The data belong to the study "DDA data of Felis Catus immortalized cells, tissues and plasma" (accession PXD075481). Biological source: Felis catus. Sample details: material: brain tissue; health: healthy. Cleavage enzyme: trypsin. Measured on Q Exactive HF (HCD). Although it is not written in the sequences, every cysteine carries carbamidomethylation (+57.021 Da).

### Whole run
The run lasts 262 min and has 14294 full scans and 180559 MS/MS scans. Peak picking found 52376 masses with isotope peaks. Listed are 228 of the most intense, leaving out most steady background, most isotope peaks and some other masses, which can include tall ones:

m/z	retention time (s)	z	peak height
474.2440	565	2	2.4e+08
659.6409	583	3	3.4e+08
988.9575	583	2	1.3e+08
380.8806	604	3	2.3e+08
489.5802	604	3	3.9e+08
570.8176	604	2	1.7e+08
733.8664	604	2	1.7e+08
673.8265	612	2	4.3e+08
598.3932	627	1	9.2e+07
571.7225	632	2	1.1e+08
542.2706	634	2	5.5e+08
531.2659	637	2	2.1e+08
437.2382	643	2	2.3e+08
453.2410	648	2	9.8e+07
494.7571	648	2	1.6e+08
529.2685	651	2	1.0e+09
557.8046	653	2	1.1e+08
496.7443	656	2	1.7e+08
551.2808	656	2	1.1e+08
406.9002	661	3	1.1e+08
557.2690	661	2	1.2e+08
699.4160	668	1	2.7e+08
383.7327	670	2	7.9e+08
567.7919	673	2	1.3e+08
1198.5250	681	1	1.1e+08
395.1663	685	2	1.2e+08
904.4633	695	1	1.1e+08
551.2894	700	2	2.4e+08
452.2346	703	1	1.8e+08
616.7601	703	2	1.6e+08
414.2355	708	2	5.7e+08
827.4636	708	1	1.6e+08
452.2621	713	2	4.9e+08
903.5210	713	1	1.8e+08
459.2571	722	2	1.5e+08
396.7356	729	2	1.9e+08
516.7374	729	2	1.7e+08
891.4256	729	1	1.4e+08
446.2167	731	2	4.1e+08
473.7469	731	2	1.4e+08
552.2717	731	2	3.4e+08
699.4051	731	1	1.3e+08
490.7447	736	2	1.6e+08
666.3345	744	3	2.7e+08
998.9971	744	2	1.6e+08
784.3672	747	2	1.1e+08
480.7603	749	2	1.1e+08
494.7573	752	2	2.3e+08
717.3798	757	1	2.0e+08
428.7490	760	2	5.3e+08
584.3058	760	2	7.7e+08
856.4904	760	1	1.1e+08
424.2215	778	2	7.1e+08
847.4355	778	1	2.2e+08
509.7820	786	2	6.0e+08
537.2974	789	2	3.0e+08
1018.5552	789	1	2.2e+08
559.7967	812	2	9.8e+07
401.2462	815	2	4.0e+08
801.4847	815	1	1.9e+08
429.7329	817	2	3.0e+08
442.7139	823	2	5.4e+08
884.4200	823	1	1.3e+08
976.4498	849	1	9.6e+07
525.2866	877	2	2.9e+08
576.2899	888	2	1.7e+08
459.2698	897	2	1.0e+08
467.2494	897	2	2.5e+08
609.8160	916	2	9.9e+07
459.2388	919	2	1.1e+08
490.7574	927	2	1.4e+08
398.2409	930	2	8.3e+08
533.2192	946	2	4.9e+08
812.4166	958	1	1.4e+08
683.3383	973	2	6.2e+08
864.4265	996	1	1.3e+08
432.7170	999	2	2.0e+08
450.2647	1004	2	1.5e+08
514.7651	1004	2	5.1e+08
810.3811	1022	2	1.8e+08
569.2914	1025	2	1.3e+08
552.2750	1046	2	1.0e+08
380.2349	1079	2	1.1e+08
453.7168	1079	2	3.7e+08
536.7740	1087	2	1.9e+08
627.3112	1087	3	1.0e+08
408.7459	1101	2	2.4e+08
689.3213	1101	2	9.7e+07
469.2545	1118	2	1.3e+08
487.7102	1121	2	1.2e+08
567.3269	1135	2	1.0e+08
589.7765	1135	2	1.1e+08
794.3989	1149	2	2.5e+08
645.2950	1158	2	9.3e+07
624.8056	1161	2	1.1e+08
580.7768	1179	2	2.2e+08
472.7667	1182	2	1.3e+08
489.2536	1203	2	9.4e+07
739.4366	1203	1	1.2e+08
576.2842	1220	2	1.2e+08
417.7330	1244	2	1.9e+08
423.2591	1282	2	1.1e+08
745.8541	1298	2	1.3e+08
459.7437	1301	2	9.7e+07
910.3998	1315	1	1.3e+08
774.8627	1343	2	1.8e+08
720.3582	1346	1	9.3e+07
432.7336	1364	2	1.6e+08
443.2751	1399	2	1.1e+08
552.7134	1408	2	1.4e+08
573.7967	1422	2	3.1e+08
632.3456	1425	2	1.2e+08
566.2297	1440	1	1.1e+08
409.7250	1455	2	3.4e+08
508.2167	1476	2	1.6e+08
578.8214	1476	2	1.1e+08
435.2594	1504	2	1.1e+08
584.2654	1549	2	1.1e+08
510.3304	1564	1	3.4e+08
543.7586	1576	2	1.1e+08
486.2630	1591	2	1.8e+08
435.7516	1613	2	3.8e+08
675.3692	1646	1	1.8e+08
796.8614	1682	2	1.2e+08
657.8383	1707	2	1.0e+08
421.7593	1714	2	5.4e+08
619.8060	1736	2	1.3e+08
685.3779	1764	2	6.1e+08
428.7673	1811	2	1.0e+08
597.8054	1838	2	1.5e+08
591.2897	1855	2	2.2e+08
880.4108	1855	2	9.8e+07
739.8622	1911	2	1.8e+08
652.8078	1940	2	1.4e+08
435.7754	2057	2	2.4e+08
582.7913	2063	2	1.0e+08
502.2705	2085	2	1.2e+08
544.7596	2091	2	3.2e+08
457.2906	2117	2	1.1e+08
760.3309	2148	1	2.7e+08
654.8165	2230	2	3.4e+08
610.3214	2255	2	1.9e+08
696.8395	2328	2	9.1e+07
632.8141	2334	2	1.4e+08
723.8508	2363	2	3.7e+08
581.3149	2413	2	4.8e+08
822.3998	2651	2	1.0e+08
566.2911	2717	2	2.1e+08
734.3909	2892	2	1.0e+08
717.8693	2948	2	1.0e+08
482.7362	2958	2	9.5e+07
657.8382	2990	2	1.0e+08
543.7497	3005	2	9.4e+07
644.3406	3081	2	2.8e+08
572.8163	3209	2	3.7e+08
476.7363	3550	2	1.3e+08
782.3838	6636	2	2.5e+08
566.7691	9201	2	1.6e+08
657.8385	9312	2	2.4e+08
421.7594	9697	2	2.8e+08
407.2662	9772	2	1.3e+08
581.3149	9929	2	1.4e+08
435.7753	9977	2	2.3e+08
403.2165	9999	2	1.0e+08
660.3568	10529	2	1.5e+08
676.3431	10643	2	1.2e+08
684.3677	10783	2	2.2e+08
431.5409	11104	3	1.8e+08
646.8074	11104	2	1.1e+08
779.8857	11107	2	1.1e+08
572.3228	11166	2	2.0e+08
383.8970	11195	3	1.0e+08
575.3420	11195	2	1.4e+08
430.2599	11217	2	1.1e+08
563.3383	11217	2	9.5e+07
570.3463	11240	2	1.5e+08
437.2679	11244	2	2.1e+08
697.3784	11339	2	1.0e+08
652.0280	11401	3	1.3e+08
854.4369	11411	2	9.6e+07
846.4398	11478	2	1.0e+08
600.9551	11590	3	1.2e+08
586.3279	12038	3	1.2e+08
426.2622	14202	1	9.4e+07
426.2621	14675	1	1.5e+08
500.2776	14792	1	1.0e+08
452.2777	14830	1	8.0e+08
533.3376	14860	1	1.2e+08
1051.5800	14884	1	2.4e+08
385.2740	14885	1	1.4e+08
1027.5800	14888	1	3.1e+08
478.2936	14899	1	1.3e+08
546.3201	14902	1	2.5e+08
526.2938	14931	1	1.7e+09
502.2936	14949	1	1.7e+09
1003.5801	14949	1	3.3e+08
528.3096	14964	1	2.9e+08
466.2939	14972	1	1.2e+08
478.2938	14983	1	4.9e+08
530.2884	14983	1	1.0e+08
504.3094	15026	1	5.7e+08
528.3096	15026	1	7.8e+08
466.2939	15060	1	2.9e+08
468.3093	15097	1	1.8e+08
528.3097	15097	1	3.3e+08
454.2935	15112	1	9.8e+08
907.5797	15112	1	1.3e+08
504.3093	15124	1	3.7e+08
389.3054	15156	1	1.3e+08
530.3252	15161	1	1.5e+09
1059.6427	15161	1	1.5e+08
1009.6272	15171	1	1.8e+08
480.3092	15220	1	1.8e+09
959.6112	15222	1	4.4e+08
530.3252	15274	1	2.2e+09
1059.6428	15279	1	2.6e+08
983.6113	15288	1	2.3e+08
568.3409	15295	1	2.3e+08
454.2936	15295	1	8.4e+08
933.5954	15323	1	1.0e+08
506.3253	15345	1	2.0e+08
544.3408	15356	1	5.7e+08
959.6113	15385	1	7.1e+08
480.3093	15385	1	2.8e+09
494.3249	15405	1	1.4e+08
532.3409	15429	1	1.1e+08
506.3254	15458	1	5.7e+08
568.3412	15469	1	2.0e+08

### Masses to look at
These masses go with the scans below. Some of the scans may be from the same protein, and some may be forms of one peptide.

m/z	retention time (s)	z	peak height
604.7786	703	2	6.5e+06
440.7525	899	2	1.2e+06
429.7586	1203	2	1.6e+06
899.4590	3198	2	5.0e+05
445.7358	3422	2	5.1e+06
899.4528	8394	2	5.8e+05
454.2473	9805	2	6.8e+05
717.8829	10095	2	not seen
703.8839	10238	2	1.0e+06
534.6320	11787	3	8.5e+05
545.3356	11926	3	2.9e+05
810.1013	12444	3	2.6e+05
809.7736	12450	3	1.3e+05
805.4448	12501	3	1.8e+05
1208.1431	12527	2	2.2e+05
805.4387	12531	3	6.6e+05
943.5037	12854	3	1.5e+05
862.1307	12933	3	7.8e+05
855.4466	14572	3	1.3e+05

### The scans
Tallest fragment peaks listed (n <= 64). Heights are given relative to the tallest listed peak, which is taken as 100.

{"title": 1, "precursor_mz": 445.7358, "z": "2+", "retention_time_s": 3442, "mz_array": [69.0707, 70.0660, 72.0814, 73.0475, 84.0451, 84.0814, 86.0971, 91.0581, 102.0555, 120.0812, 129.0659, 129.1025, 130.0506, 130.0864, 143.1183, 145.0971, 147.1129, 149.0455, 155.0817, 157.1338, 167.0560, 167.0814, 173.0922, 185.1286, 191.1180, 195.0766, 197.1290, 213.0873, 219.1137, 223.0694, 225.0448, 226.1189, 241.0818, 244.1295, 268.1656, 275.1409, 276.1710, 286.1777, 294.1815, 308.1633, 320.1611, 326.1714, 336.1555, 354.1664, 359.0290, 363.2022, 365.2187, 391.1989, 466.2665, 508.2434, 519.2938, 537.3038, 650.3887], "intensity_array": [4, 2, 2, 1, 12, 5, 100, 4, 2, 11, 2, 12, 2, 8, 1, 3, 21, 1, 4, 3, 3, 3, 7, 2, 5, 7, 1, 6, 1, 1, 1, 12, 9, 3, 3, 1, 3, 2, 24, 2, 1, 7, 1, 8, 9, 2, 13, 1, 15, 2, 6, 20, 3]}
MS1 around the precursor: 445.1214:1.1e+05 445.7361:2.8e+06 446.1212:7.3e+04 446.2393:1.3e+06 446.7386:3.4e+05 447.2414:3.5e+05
Peak assignments: a1 = 84.05, imm(K-NH3) = 84.08, imm(L/I) = 86.10, imm(E) = 102.06, imm(F) = 120.08, y1-H2O = 129.10, y1-NH3 = 130.09, int AT-CO = 145.10, y1 = 147.11, int AT-H2O = 155.08, int IA-CO = 157.13, int AT = 173.09, int IA = 185.13, int AF-CO = 191.12, a2 = 213.09, int AF = 219.11, b2-H2O = 223.07, int ATA-H2O = 226.12, b2 = 241.08, int ATA = 244.13, int IAT-H2O = 268.17, y2-H2O = 276.17, int IAT = 286.18, y2 = 294.18, int TAF = 320.16, a3 = 326.17, b3-H2O = 336.16, b3 = 354.17, y3 = 365.22, int ATAF = 391.20, y4 = 466.27, b5-H2O = 508.24, y5-H2O = 519.29, y5 = 537.30, y6 = 650.39
Call: [Gln->pyro-Glu]-QEIATAFK
How sure: confident
Protein: Annexin (ANXA5, A0ABI7XV86)

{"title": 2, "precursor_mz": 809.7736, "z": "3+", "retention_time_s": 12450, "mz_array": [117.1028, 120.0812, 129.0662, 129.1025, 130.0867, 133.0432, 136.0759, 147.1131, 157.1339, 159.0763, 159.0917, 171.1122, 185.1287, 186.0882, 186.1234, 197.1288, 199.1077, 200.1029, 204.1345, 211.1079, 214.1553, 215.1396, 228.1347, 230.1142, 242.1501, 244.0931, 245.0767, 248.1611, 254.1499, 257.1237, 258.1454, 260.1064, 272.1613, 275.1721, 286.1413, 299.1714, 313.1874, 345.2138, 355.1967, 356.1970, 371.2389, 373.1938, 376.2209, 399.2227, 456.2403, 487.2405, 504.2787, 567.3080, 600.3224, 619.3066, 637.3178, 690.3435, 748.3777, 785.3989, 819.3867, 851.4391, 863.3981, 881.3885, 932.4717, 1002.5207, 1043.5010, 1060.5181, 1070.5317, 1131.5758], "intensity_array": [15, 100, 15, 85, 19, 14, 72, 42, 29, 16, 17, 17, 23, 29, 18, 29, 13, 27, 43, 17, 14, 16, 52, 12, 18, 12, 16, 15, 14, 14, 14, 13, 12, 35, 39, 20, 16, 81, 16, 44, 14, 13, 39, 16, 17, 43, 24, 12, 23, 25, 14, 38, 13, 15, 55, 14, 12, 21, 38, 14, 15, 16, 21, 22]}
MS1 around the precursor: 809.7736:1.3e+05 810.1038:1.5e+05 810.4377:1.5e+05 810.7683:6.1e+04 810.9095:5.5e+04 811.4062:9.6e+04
Peak assignments: y1-H2O = 129.10, y1-NH3 = 130.09, y1 = 147.11, y2-H2O = 186.12, y2 = 204.13, b2-NH3 = 211.11, b2 = 228.13, int TAG = 230.11, y3-NH3 = 258.15, y3 = 275.17, int IDG = 286.14, int IGQ = 299.17, int LAQ = 313.19, b3 = 356.20, int QMI = 373.19, y4 = 376.22, int IDGL = 399.22, y5 = 504.28, b5 = 600.32, y6 = 619.31, y7 = 690.34, b7 = 785.40, y8 = 819.39, y9 = 932.47, y10-NH3 = 1043.50, b10 = 1070.53, y11 = 1131.58
Call: VQQMIGQIDGLLAQLEADQTAGK
How sure: probable
Protein: Mitochondrial proton/calcium exchanger protein (LETM1, A0ABI7YK53)

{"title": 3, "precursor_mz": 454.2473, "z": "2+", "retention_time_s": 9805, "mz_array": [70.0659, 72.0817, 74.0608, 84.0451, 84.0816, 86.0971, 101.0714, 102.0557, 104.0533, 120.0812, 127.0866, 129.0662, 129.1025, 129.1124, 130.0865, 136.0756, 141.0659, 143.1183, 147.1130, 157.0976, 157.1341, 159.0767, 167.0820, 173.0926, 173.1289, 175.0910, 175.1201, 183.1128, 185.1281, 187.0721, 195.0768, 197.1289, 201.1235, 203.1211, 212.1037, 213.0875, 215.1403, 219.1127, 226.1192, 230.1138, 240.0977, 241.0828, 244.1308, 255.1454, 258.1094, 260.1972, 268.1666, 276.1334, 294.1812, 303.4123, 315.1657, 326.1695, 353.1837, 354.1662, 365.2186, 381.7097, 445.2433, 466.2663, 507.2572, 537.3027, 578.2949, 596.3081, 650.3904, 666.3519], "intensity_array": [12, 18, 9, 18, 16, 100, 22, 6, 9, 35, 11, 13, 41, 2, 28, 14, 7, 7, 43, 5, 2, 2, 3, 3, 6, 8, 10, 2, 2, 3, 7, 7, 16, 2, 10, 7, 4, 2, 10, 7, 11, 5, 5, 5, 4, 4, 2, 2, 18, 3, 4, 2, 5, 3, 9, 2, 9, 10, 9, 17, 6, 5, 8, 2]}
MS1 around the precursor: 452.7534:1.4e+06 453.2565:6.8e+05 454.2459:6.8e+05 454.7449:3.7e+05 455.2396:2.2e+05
Compared with scan 1, this peptide measures about 17.02 Da heavier. Recurring here: scan 1's y1, y2, y3, y4, y5 and y6. Shifted by that mass: that scan's b2 to 258.11.
Peak assignments: imm(T) = 74.06, imm(E-H2O) = 84.05, imm(K-NH3) = 84.08, imm(L/I) = 86.10, a1 = 101.07, imm(E) = 102.06, imm(F) = 120.08, y1-H2O = 129.10, y1-NH3 = 130.09, y1 = 147.11, int IA-CO = 157.13, int AT = 173.09, int IA = 185.13, int AF = 219.11, int ATA-H2O = 226.12, a2 = 230.11, b2-H2O = 240.10, b2-NH3 = 241.08, int ATA = 244.13, b2 = 258.11, y2 = 294.18, b3-H2O = 353.18, b3-NH3 = 354.17, y3 = 365.22, y7-NH3++ = 381.71, precursor-H2O++ = 445.24, y4 = 466.27, y5 = 537.30, b6-H2O = 596.31, y6 = 650.39
Call: QEIATAFK
How sure: confident
Protein: Annexin (ANXA5, A0ABI7XV86)

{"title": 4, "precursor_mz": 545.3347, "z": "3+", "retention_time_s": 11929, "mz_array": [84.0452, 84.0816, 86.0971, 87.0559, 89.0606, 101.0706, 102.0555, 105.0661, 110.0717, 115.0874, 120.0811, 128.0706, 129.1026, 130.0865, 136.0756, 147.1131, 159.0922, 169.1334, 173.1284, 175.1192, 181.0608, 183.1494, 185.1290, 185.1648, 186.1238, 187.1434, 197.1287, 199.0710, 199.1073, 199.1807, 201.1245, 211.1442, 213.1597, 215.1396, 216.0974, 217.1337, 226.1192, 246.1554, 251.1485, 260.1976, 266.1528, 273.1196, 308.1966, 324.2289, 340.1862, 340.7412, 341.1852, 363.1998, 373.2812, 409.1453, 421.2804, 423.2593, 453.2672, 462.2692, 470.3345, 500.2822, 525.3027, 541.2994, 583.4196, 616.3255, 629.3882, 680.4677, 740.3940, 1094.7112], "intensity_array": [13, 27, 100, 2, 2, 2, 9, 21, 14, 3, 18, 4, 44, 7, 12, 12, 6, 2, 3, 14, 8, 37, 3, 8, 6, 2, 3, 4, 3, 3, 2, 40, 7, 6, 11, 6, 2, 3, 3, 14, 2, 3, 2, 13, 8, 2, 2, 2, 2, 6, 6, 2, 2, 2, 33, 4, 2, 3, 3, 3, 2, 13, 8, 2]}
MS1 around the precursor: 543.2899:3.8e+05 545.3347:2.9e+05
Peak assignments: imm(E-H2O) = 84.05, imm(K-NH3) = 84.08, imm(L/I) = 86.10, imm(Q) = 101.07, imm(E) = 102.06, y1-H2O = 129.10, y1-NH3 = 130.09, y1 = 147.11, y3++ = 187.14, b2-NH3 = 199.07, b2 = 216.10, y2 = 260.20, b3 = 273.12, int PLP = 308.20, int LPL = 324.23, int PIE = 340.19, y6++ = 340.74, y3 = 373.28, int PLPL = 421.28, y4 = 470.33, y5 = 583.42, y6 = 680.47, b7 = 740.39
Call: SQGKPIELTPLPLLK
How sure: confident
Protein: Serine/threonine-protein phosphatase 2A 56 kDa regulatory subunit (PPP2R5E, A0ABI7ZHD1)

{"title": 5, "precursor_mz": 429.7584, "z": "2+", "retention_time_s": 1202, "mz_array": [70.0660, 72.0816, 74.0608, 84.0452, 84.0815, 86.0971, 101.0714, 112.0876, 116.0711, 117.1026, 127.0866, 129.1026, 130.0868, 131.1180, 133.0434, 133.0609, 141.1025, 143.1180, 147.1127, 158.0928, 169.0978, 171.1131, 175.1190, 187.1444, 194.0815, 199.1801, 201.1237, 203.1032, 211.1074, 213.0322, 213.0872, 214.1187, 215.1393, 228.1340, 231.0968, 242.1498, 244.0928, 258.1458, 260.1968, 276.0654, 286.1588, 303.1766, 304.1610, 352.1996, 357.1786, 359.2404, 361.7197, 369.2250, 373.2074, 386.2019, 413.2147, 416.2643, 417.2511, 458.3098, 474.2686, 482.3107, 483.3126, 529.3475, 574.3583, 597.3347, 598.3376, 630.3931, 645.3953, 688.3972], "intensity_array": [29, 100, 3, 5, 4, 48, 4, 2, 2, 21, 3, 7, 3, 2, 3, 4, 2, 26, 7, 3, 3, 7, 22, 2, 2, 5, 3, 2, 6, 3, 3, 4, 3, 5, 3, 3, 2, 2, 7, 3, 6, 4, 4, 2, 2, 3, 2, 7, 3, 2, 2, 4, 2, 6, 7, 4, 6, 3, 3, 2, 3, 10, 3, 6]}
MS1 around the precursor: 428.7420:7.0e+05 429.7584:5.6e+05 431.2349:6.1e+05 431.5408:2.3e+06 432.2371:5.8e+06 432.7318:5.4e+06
Peak assignments: imm(V) = 72.08, imm(T) = 74.06, imm(E-H2O) = 84.05, imm(L/I) = 86.10, imm(R-NH3) = 112.09, a2 = 143.12, y1-NH3 = 158.09, b2 = 171.11, y1 = 175.12, int VT = 201.12, int TE-CO = 203.10, int TE-H2O = 213.09, int TE = 231.10, y3 = 359.24, y4 = 458.31, y6 = 688.40
Call: AVTEVLAR
How sure: unlikely
Protein: Endophilin-A2 (SH3GL1, A0ABI8AR65), if the peptide is right

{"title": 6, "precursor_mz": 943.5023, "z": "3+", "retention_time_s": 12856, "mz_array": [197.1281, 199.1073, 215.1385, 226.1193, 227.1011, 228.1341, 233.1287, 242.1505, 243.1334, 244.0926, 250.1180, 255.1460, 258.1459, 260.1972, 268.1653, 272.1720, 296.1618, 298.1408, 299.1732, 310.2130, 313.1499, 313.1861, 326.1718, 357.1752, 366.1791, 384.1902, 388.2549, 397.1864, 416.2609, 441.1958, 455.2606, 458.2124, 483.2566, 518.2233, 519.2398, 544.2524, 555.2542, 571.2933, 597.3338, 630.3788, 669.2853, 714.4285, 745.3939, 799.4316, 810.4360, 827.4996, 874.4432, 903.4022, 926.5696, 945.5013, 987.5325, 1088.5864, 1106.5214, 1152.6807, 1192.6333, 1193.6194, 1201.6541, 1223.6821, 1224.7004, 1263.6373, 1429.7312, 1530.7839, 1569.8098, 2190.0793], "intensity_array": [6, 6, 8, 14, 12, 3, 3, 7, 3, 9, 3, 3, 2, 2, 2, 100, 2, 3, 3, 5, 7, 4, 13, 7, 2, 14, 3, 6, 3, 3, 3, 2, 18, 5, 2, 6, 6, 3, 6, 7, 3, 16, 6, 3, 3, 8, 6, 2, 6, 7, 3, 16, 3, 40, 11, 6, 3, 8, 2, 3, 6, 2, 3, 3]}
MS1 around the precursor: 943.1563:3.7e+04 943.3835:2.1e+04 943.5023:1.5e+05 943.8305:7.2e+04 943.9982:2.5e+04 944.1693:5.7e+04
Peak assignments: b2-H2O = 197.13, b2 = 215.14, b3-H2O = 310.21, y4 = 416.26, b5-H2O = 571.29, y7 = 714.43, y8 = 827.50, y9 = 926.57, b10 = 1106.52, y11 = 1152.68
Call: LTITCPTFGDWAQLAPEVLGLQGALR selected as M+1
How sure: probable
Protein: Microtubule associated protein 1S (MAP1S, A0ABI8ASN9)

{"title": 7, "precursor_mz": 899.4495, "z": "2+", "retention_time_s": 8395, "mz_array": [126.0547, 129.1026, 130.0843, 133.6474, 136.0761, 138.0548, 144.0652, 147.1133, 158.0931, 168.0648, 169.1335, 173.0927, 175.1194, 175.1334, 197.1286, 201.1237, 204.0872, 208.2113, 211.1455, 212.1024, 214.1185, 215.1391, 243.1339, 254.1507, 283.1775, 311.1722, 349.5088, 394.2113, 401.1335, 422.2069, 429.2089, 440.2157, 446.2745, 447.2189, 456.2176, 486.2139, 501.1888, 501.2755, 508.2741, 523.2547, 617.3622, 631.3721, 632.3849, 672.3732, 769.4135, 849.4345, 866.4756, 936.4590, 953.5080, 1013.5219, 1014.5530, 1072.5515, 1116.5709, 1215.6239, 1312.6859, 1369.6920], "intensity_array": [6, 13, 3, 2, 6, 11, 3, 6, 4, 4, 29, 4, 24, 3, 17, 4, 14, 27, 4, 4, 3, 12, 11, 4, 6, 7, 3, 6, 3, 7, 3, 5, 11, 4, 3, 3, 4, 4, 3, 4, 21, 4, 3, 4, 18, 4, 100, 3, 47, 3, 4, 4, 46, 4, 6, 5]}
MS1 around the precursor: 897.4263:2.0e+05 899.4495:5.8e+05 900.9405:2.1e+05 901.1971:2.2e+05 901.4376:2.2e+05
Peak assignments: imm(Y) = 136.08, y1-NH3 = 158.09, int PV-CO = 169.13, int AT = 173.09, y1 = 175.12, int PV = 197.13, int TV = 201.12, int GGP = 212.10, a2 = 215.14, b2 = 243.13, int GPV = 254.15, int GGPV = 311.17, y4 = 446.27, b5 = 486.21, y6 = 672.37, y7 = 769.41, y8-NH3 = 849.43, y8 = 866.48, y9 = 953.51, y10 = 1116.57, y11 = 1215.62, y12 = 1312.69, y13 = 1369.69
Call: LEEGGPVYSPPPEATVR
How sure: confident
Protein: Mitochondrial proton/calcium exchanger protein (LETM1, A0ABI7YK53)

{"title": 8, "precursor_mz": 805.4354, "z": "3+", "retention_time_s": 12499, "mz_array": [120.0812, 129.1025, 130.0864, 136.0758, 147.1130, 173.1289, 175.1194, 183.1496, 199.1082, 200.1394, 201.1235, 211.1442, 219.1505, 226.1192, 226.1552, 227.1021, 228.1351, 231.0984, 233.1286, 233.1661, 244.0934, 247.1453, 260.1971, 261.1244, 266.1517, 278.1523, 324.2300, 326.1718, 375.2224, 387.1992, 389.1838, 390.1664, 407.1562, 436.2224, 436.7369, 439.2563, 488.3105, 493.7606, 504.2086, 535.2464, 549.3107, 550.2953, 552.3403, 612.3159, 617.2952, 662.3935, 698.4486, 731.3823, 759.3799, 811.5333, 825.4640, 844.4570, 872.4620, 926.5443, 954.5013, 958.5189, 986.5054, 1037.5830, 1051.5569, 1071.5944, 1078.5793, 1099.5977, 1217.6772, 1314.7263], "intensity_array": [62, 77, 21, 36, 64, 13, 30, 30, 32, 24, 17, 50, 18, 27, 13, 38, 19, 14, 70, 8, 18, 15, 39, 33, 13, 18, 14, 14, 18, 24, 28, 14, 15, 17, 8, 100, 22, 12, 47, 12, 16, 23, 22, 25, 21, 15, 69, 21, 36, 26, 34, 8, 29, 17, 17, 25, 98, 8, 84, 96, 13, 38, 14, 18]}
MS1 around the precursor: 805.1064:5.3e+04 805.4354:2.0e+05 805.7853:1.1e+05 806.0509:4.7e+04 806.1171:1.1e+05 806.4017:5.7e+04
Peak assignments: y1-H2O = 129.10, y1-NH3 = 130.09, y1 = 147.11, y2-NH3 = 261.12, y5-H2O++ = 266.15, y2 = 278.15, y4 = 436.22, y5 = 549.31, y6 = 662.39, y10 = 1078.58
Call: LGTAAASPPAGETVISVTELISAMK
How sure: probable
Protein: Mitochondrial proton/calcium exchanger protein (LETM1, A0ABI7YK53)

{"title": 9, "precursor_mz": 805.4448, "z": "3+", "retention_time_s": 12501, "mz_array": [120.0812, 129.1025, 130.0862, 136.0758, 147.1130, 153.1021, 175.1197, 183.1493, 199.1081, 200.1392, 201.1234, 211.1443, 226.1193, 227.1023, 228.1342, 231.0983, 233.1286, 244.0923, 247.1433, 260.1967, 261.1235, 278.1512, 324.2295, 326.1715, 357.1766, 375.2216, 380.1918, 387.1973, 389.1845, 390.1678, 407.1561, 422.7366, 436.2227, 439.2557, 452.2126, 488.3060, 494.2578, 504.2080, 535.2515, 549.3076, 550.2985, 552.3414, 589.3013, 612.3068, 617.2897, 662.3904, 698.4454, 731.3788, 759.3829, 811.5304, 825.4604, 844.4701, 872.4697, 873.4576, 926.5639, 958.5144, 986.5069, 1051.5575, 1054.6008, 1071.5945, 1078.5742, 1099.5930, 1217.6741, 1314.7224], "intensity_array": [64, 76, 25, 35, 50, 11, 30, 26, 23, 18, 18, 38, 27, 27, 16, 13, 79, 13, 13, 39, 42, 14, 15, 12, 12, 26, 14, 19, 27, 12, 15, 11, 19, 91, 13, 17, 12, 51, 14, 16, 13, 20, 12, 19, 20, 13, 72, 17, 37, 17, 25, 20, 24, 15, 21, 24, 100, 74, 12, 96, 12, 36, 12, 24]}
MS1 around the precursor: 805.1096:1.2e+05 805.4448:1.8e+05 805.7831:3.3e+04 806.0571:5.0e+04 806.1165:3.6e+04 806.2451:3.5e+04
Same precursor as scan 8 and at about the same time. Recurring here: that scan's y1, y2, y4, y5, y6 and y10.
Peak assignments: y1-H2O = 129.10, y1-NH3 = 130.09, y1 = 147.11, b2-H2O = 153.10, y2-NH3 = 261.12, y2 = 278.15, y4 = 436.22, y5 = 549.31, y6 = 662.39, y10 = 1078.57
Call: LGTAAASPPAGETVISVTELISAMK
How sure: probable
Protein: Mitochondrial proton/calcium exchanger protein (LETM1, A0ABI7YK53)
Apparently also in the isolation window: TERPQFLNLPYQDLPLLDIK (3+, m/z 805.11): b2 = 231.10, y2 = 260.20, y3 = 375.22, b3 = 387.20, y4 = 488.31, b5 = 612.31, y6 = 698.45, b6 = 759.38, y7 = 811.53, b8 = 986.51, b9 = 1099.59, y10 = 1217.67, y11 = 1314.72

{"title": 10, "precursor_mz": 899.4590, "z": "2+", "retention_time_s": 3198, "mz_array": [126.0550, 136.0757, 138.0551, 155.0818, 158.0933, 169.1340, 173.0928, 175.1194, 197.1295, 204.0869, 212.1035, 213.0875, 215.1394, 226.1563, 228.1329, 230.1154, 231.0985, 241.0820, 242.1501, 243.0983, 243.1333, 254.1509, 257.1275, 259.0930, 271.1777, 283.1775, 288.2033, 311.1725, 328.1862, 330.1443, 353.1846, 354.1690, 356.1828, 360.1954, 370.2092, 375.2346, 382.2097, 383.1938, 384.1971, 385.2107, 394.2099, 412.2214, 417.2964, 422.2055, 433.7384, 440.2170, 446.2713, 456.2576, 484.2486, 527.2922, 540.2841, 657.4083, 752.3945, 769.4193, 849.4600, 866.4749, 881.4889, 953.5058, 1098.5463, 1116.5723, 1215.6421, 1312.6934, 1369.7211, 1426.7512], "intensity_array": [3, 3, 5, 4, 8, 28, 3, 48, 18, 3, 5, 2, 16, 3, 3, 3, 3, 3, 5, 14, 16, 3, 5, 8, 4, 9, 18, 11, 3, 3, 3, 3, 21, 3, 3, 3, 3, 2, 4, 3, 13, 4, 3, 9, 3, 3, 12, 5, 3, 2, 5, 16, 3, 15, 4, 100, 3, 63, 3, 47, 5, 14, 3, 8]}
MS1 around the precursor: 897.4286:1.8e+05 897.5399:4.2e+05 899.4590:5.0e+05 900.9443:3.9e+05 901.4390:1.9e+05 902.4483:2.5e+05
The same precursor as scan 7, but 87 min earlier. The peaks in common include that scan's y4, y7, y8, y9, y10, y11, y12 and y13.
Peak assignments: imm(Y) = 136.08, int GP = 155.08, y1-NH3 = 158.09, int PV-CO = 169.13, int AT = 173.09, y1 = 175.12, int PV = 197.13, int GGP = 212.10, a2 = 215.14, int EE-CO = 231.10, int EE-H2O = 241.08, b2 = 243.13, int GPV = 254.15, int EE = 259.09, int GGPV = 311.17, b3-H2O = 354.17, int PVY = 360.20, y3 = 375.23, y8++ = 433.74, y4 = 446.27, y7-NH3 = 752.39, y7 = 769.42, y8-NH3 = 849.46, y8 = 866.47, y9 = 953.51, y10-H2O = 1098.55, y10 = 1116.57, y11 = 1215.64, y12 = 1312.69, y13 = 1369.72, y14 = 1426.75
Call: LEEGGPVYSPPPEATVR
How sure: confident
Protein: Mitochondrial proton/calcium exchanger protein (LETM1, A0ABI7YK53)

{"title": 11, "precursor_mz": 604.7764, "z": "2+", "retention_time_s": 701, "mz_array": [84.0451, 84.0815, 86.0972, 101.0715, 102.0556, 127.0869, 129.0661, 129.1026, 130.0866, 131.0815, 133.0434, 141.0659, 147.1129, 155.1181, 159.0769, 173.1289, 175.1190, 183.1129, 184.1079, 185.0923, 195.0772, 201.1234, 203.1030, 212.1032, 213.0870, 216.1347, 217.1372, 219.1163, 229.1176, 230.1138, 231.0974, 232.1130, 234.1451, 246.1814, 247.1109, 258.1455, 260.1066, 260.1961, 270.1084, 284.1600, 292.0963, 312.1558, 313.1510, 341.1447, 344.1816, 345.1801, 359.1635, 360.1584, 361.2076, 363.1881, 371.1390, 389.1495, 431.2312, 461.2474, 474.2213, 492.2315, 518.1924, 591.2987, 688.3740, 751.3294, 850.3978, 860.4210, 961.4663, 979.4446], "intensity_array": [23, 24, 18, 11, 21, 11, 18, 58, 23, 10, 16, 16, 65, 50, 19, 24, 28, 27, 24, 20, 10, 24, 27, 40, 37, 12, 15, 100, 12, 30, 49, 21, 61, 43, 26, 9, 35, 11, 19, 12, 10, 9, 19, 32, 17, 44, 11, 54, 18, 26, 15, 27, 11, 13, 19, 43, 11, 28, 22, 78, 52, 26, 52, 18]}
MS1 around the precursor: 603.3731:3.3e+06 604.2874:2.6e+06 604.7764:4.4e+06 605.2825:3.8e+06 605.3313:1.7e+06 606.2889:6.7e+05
Peak assignments: imm(E-H2O) = 84.05, imm(K-NH3) = 84.08, a2 = 101.07, imm(E) = 102.06, b2 = 129.07, y1-H2O = 129.10, y1-NH3 = 130.09, imm(C(cam)) = 133.04, y1 = 147.11, b3-H2O = 212.10, y2-H2O = 216.13, b3 = 230.11, y2 = 234.15, b4-H2O = 341.14, y3-H2O = 345.18, y3 = 363.19, int EVC-H2O = 371.14, int EVC = 389.15, y4-H2O = 474.22, y4 = 492.23, int CVEE = 518.19, y5 = 591.30, y6 = 751.33, y7 = 850.40, y8 = 979.44
Call: AGTEVCVEESK
How sure: confident
Protein: Mitochondrial proton/calcium exchanger protein (LETM1, A0ABI7YK53)
Apparently also in the isolation window: M[Oxidation]VTGDNINTAR (2+, m/z 604.29): y1 = 175.12, b2 = 247.11, y4 = 461.25, y6 = 688.37, y8 = 860.42, y9 = 961.47

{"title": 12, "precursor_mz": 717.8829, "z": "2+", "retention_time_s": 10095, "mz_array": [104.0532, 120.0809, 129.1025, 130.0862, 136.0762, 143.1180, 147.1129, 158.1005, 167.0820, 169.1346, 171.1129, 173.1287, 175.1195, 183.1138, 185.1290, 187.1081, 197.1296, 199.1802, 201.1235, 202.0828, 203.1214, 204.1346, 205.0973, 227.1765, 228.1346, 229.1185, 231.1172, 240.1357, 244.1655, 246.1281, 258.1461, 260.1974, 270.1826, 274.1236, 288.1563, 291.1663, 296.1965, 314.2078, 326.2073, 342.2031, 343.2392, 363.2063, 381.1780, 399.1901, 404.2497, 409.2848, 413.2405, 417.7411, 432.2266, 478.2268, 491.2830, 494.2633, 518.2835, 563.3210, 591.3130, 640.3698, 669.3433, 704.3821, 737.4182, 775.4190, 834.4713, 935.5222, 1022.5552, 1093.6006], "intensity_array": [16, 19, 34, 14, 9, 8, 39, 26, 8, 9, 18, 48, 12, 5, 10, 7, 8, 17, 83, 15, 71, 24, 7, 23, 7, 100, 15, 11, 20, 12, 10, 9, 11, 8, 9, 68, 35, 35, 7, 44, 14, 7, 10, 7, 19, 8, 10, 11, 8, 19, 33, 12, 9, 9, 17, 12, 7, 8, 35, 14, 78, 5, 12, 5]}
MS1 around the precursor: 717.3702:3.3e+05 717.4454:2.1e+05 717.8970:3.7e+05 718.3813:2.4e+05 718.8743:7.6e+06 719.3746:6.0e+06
Peak assignments: y1-H2O = 129.10, y1-NH3 = 130.09, y1 = 147.11, a2 = 201.12, b2 = 229.12, y2 = 244.17, a3 = 314.21, b3 = 342.20, int PPPA = 363.21, int PPAD = 381.18, b4 = 413.24, y8++ = 417.74, int PPADL = 494.26, int PPPADL = 591.31, y6 = 640.37, y7 = 737.42, y8 = 834.47, y9 = 935.52, y10 = 1022.56, y11 = 1093.60
Call: DLLASTPPPADLPK
How sure: probable
Protein: Microtubule associated protein 1S (MAP1S, A0ABI8ASN9)

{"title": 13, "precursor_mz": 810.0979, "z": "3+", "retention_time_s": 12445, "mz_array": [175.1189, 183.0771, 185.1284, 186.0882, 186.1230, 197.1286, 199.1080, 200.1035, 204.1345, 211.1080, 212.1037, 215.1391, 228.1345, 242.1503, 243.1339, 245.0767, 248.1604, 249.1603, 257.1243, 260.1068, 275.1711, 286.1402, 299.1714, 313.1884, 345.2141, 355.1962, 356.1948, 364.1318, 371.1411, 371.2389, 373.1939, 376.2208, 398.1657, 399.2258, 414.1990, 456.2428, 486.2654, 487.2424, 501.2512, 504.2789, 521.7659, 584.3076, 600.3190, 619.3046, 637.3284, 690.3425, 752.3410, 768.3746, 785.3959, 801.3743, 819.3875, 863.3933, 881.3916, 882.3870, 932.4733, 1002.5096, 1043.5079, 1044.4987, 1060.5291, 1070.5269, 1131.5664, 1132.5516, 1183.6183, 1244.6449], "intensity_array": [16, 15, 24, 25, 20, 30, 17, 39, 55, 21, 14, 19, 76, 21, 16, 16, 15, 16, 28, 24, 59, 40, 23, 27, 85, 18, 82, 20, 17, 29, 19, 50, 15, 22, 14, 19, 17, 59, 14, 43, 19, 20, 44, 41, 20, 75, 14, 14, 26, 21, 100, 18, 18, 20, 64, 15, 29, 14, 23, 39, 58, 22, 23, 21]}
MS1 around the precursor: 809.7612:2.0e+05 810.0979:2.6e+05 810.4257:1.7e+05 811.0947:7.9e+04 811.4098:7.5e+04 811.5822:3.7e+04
Peak assignments: int LA = 185.13, int GQ = 186.09, y2-H2O = 186.12, int AQ = 200.10, y2 = 204.13, b2-NH3 = 211.11, int LE-CO = 215.14, b2 = 228.13, int QI = 242.15, int LE = 243.13, int QQ = 257.12, int QM = 260.11, y3 = 275.17, int IDG = 286.14, int IGQ = 299.17, int LAQ = 313.19, b3 = 356.19, int QMI = 373.19, y4 = 376.22, int IDGL = 399.23, int GQID = 414.20, y5-H2O = 486.27, int QQMI = 501.25, y5 = 504.28, y10-H2O++ = 521.77, b5 = 600.32, y6 = 619.30, y7 = 690.34, b7-NH3 = 768.37, b7 = 785.40, y8-H2O = 801.37, y8 = 819.39, y9 = 932.47, y10-NH3 = 1043.51, y10 = 1060.53, b10 = 1070.53, y11 = 1131.57, b11 = 1183.62, y12 = 1244.64
Call: VQQMIGQIDGLLAQLEADQTAGK selected as M+1
How sure: confident
Protein: Mitochondrial proton/calcium exchanger protein (LETM1, A0ABI7YK53)

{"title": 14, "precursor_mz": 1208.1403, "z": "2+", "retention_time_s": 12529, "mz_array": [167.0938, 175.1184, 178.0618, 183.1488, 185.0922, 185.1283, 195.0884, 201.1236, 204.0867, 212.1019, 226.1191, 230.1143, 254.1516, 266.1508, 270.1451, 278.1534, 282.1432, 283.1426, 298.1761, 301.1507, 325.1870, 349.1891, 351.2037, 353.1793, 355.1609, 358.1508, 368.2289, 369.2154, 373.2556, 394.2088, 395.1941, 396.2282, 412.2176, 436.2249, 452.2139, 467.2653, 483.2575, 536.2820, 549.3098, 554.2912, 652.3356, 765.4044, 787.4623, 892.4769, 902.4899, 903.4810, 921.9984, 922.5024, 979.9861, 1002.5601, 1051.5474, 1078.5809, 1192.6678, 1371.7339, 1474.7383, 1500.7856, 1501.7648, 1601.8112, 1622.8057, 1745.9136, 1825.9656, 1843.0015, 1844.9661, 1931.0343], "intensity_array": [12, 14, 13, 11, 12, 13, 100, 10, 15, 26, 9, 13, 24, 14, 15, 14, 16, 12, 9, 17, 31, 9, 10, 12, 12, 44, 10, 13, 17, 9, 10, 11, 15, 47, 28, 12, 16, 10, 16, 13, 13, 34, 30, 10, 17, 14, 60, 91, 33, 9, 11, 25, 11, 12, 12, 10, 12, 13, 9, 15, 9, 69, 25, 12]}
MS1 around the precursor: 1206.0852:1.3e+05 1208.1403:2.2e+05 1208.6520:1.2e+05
Peak assignments: int GTA-H2O = 212.10, int PAG = 226.12, int GTA = 230.11, b3-H2O = 254.15, int PPA = 266.15, y2 = 278.15, int SPP = 282.14, int GTAA = 301.15, b4-H2O = 325.19, y3 = 349.19, int ASPP = 353.18, int PAGE = 355.16, b5-H2O = 396.23, y4 = 436.22, int PPAGE = 452.21, b6-H2O = 467.27, y5 = 549.31, b7-H2O = 554.29, y8 = 892.48, y18++ = 922.00, y18++ iso1 = 922.50, y10 = 1078.58, y17 = 1745.91, y18-NH3 = 1825.97, y18 = 1843.00
Call: LGTAAASPPAGETVISVTELISAMK selected as M+1
How sure: probable
Protein: Mitochondrial proton/calcium exchanger protein (LETM1, A0ABI7YK53)

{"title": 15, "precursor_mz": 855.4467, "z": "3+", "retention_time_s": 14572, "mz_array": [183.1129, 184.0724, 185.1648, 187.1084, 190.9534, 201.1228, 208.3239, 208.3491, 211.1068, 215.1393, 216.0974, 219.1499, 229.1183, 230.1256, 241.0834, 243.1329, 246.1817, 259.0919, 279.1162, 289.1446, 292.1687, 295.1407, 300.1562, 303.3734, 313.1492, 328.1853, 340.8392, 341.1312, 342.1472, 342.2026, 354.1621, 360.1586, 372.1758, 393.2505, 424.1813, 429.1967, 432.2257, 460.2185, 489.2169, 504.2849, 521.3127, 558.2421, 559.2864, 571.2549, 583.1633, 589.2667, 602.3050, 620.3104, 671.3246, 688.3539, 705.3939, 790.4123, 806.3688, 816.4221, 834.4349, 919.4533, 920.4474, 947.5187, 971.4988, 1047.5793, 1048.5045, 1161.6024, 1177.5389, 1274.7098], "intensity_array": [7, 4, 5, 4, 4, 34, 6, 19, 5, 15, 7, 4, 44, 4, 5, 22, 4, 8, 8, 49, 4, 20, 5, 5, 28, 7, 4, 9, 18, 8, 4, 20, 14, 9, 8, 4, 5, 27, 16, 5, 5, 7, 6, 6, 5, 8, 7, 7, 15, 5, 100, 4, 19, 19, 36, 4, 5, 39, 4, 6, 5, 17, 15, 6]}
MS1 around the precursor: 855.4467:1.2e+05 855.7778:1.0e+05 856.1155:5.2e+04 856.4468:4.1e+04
Peak assignments: a2 = 201.12, b2-H2O = 211.11, int EL-CO = 215.14, int SQ = 216.10, b2 = 229.12, int EE-H2O = 241.08, int EL = 243.13, y2 = 246.18, int EE = 259.09, int MF = 279.12, int PSQ-H2O = 295.14, int LGE = 300.16, int PSQ = 313.15, int LDV = 328.19, b3-H2O = 342.15, int ILD = 342.20, b3 = 360.16, int ELE = 372.18, y3 = 393.25, int GELE = 429.20, int PSQF = 460.22, b4-H2O = 489.22, y4-NH3 = 504.28, y4 = 521.31, int PSQFV = 559.29, b5-H2O = 602.31, b5 = 620.31, y6 = 705.39, b7 = 806.37, y7-H2O = 816.42, y7 = 834.43, b8 = 919.45, y8 = 947.52, b9 = 1048.50, y10 = 1161.60, b10 = 1177.54, y11 = 1274.71
Call: EVMFLGELEEILDVIEPSQFVK
How sure: confident
Protein: Serine/threonine-protein phosphatase 2A 56 kDa regulatory subunit (PPP2R5E, A0ABI7ZHD1)

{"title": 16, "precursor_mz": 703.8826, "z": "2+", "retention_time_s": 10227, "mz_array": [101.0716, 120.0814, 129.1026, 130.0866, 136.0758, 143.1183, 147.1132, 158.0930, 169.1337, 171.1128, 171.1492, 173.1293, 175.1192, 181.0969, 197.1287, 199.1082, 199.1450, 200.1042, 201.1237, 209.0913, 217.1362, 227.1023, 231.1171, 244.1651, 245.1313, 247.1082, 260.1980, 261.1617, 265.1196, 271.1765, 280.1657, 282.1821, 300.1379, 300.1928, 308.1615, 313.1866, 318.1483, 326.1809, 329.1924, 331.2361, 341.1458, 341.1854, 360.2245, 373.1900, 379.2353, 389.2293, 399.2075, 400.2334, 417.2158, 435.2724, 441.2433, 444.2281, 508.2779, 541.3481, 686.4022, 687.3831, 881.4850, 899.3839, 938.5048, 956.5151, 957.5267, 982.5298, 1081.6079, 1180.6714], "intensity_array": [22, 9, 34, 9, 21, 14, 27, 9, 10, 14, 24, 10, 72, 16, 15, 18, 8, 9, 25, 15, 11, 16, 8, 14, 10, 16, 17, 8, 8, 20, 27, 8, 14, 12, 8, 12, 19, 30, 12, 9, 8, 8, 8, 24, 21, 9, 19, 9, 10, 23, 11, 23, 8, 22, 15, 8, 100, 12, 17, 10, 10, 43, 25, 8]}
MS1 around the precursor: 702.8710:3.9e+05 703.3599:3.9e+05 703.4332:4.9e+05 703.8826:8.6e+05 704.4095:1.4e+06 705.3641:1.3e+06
Peak assignments: imm(Q) = 101.07, y1-NH3 = 158.09, y1 = 175.12, a2 = 199.11, b2-H2O = 209.09, b2 = 227.10, int VVT-H2O = 282.18, int VVT = 300.19, b3-H2O = 308.16, y3 = 329.19, int PQD = 341.15, y8++ = 441.24, b5-H2O = 508.28, y5 = 541.35, y8 = 881.49, y9 = 982.53, y10 = 1081.61, y11 = 1180.67
Call: EPVVTPQDLVGPR
How sure: confident
Protein: Microtubule associated protein 1S (MAP1S, A0ABI8ASN9)

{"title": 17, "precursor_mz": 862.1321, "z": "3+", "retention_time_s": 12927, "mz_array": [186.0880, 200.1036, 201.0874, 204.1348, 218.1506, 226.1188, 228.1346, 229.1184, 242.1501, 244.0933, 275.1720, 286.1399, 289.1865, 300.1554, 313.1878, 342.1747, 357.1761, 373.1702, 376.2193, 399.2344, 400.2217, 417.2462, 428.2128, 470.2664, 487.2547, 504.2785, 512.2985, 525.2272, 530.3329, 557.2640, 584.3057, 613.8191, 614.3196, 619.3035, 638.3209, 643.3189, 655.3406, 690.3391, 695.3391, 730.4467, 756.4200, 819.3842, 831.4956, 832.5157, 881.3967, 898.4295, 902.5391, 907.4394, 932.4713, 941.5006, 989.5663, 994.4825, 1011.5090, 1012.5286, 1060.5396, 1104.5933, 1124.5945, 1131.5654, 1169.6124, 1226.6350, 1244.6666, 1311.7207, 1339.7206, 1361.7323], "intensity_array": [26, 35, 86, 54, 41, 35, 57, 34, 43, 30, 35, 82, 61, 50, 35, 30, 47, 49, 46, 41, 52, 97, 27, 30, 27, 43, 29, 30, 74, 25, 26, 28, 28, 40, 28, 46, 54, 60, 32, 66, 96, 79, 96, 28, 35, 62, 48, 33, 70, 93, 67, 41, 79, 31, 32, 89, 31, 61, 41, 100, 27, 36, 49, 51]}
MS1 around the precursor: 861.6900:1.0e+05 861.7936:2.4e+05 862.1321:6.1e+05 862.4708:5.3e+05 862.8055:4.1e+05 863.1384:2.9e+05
Peak assignments: y2 = 204.13, y3 = 275.17, int IDG = 286.14, int LAQ = 313.19, int QID = 357.18, y4 = 376.22, y5-NH3 = 487.25, y5 = 504.28, b4 = 512.30, b11++ = 613.82, y12-NH3++ = 614.32, y6 = 619.30, y7 = 690.34, b6 = 756.42, y8 = 819.38, y9 = 932.47, b8 = 941.50, y10 = 1060.54, y11 = 1131.57, b10 = 1169.61, b11 = 1226.64, a12 = 1311.72, b12 = 1339.72
Call: RVQQMIGQIDGLLAQLEADQTAGK selected as M+1
How sure: confident
Protein: Mitochondrial proton/calcium exchanger protein (LETM1, A0ABI7YK53)

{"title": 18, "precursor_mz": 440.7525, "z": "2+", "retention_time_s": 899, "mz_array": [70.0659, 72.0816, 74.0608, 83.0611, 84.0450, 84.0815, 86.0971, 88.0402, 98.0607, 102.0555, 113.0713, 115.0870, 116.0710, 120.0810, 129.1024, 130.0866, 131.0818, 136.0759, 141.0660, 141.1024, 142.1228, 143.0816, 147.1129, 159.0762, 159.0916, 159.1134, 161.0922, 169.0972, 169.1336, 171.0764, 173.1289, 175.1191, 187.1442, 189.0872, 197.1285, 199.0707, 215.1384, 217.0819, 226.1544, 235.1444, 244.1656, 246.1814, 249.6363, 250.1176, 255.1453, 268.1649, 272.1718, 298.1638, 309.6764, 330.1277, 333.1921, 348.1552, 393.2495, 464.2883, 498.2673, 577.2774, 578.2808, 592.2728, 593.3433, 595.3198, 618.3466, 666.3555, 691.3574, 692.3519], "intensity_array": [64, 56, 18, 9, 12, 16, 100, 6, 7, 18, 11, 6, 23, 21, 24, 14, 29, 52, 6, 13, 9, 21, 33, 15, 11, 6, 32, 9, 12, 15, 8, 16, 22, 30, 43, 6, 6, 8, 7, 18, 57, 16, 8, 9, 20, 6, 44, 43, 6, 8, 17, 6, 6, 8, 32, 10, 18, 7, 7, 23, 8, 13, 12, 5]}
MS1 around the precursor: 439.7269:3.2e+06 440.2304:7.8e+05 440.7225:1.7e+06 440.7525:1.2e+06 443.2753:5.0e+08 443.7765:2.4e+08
Peak assignments: imm(P) = 70.07, imm(T) = 74.06, imm(E-H2O) = 84.05, imm(L/I) = 86.10, imm(E) = 102.06, y1 = 175.12, a2 = 187.14, b2-H2O = 197.13, b2 = 215.14, y4++ = 249.64, y2-NH3 = 255.15, b3-H2O = 268.16, y2 = 272.17, y5++ = 298.16, y4 = 498.27, y5 = 595.32, y6 = 666.36
Call: LTAPPEPR
How sure: likely

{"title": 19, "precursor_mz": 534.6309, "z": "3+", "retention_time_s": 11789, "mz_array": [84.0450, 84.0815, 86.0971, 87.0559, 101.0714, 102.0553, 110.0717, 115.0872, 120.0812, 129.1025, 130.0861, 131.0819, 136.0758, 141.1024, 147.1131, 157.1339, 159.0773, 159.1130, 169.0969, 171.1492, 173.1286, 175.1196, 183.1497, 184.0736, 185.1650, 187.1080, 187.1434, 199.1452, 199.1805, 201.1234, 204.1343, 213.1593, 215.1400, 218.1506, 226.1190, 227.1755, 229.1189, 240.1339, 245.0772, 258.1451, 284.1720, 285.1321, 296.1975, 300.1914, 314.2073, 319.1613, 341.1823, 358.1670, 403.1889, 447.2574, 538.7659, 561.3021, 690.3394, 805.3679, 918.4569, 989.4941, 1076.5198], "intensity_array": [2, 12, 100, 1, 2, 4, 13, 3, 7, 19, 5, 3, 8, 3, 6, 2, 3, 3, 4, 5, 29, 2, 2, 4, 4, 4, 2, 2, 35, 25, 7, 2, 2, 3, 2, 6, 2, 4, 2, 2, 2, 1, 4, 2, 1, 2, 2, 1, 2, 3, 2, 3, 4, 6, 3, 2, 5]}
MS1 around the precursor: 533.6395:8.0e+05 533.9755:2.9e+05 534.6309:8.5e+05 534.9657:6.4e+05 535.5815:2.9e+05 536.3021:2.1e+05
Peak assignments: imm(E-H2O) = 84.05, imm(K-NH3) = 84.08, imm(L/I) = 86.10, imm(N) = 87.06, imm(E) = 102.06, y1-H2O = 129.10, y1-NH3 = 130.09, int SA-CO = 131.08, y1 = 147.11, int SA = 159.08, int IS-CO = 173.13, int LV-CO = 185.17, y2-NH3 = 187.11, a2 = 199.18, int IS = 201.12, y2 = 204.13, int LV = 213.16, b2 = 227.18, int LD = 229.12, int VSA-H2O = 240.13, int DE = 245.08, int VSA = 258.15, b3-H2O = 296.20, int SLV = 300.19, b3 = 314.21, y3 = 319.16, y7++ = 403.19, y4 = 447.26, y10++ = 538.77, y5 = 561.30, y6 = 690.34, y7 = 805.37, y8 = 918.46, y9 = 989.49, y10 = 1076.52
Call: LISLVSALDENKDGK
How sure: confident
Protein: Mitochondrial proton/calcium exchanger protein (LETM1, A0ABI7YK53)

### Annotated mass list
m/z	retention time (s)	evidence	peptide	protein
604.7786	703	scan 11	AGTEVCVEESK	LETM1
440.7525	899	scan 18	LTAPPEPR (uncertain)	-
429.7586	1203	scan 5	AVTEVLAR (only a guess)	SH3GL1, if the peptide is right
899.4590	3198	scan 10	LEEGGPVYSPPPEATVR	LETM1
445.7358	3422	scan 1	[Gln->pyro-Glu]-QEIATAFK	ANXA5
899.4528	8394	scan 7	LEEGGPVYSPPPEATVR	LETM1
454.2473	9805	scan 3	QEIATAFK	ANXA5
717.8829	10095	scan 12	DLLASTPPPADLPK	MAP1S
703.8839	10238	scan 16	EPVVTPQDLVGPR	MAP1S
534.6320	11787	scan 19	LISLVSALDENKDGK	LETM1
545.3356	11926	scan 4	SQGKPIELTPLPLLK	PPP2R5E
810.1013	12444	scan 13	VQQMIGQIDGLLAQLEADQTAGK selected as M+1	LETM1
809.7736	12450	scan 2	VQQMIGQIDGLLAQLEADQTAGK	LETM1
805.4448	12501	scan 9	LGTAAASPPAGETVISVTELISAMK	LETM1
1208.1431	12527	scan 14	LGTAAASPPAGETVISVTELISAMK selected as M+1	LETM1
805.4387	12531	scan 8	LGTAAASPPAGETVISVTELISAMK	LETM1
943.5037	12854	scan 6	LTITCPTFGDWAQLAPEVLGLQGALR selected as M+1	MAP1S
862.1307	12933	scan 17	RVQQMIGQIDGLLAQLEADQTAGK selected as M+1	LETM1
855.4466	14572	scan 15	EVMFLGELEEILDVIEPSQFVK	PPP2R5E

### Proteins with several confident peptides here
- Scans 2, 7, 8, 9, 10, 11, 13, 14, 17 and 19: 6 peptides of Mitochondrial proton/calcium exchanger protein (LETM1, A0ABI7YK53). These scans cover residues 133-149, 592-602, 610-658 and 668-682 of its 805 residues.
- Scans 4 and 15: 2 peptides of Serine/threonine-protein phosphatase 2A 56 kDa regulatory subunit (PPP2R5E, A0ABI7ZHD1). These scans cover residues 38-52 and 318-339 of its 499 residues.
- Scans 6, 12 and 16: 3 peptides of Microtubule associated protein 1S (MAP1S, A0ABI8ASN9). These scans cover residues 152-191 and 455-467 of its 1064 residues.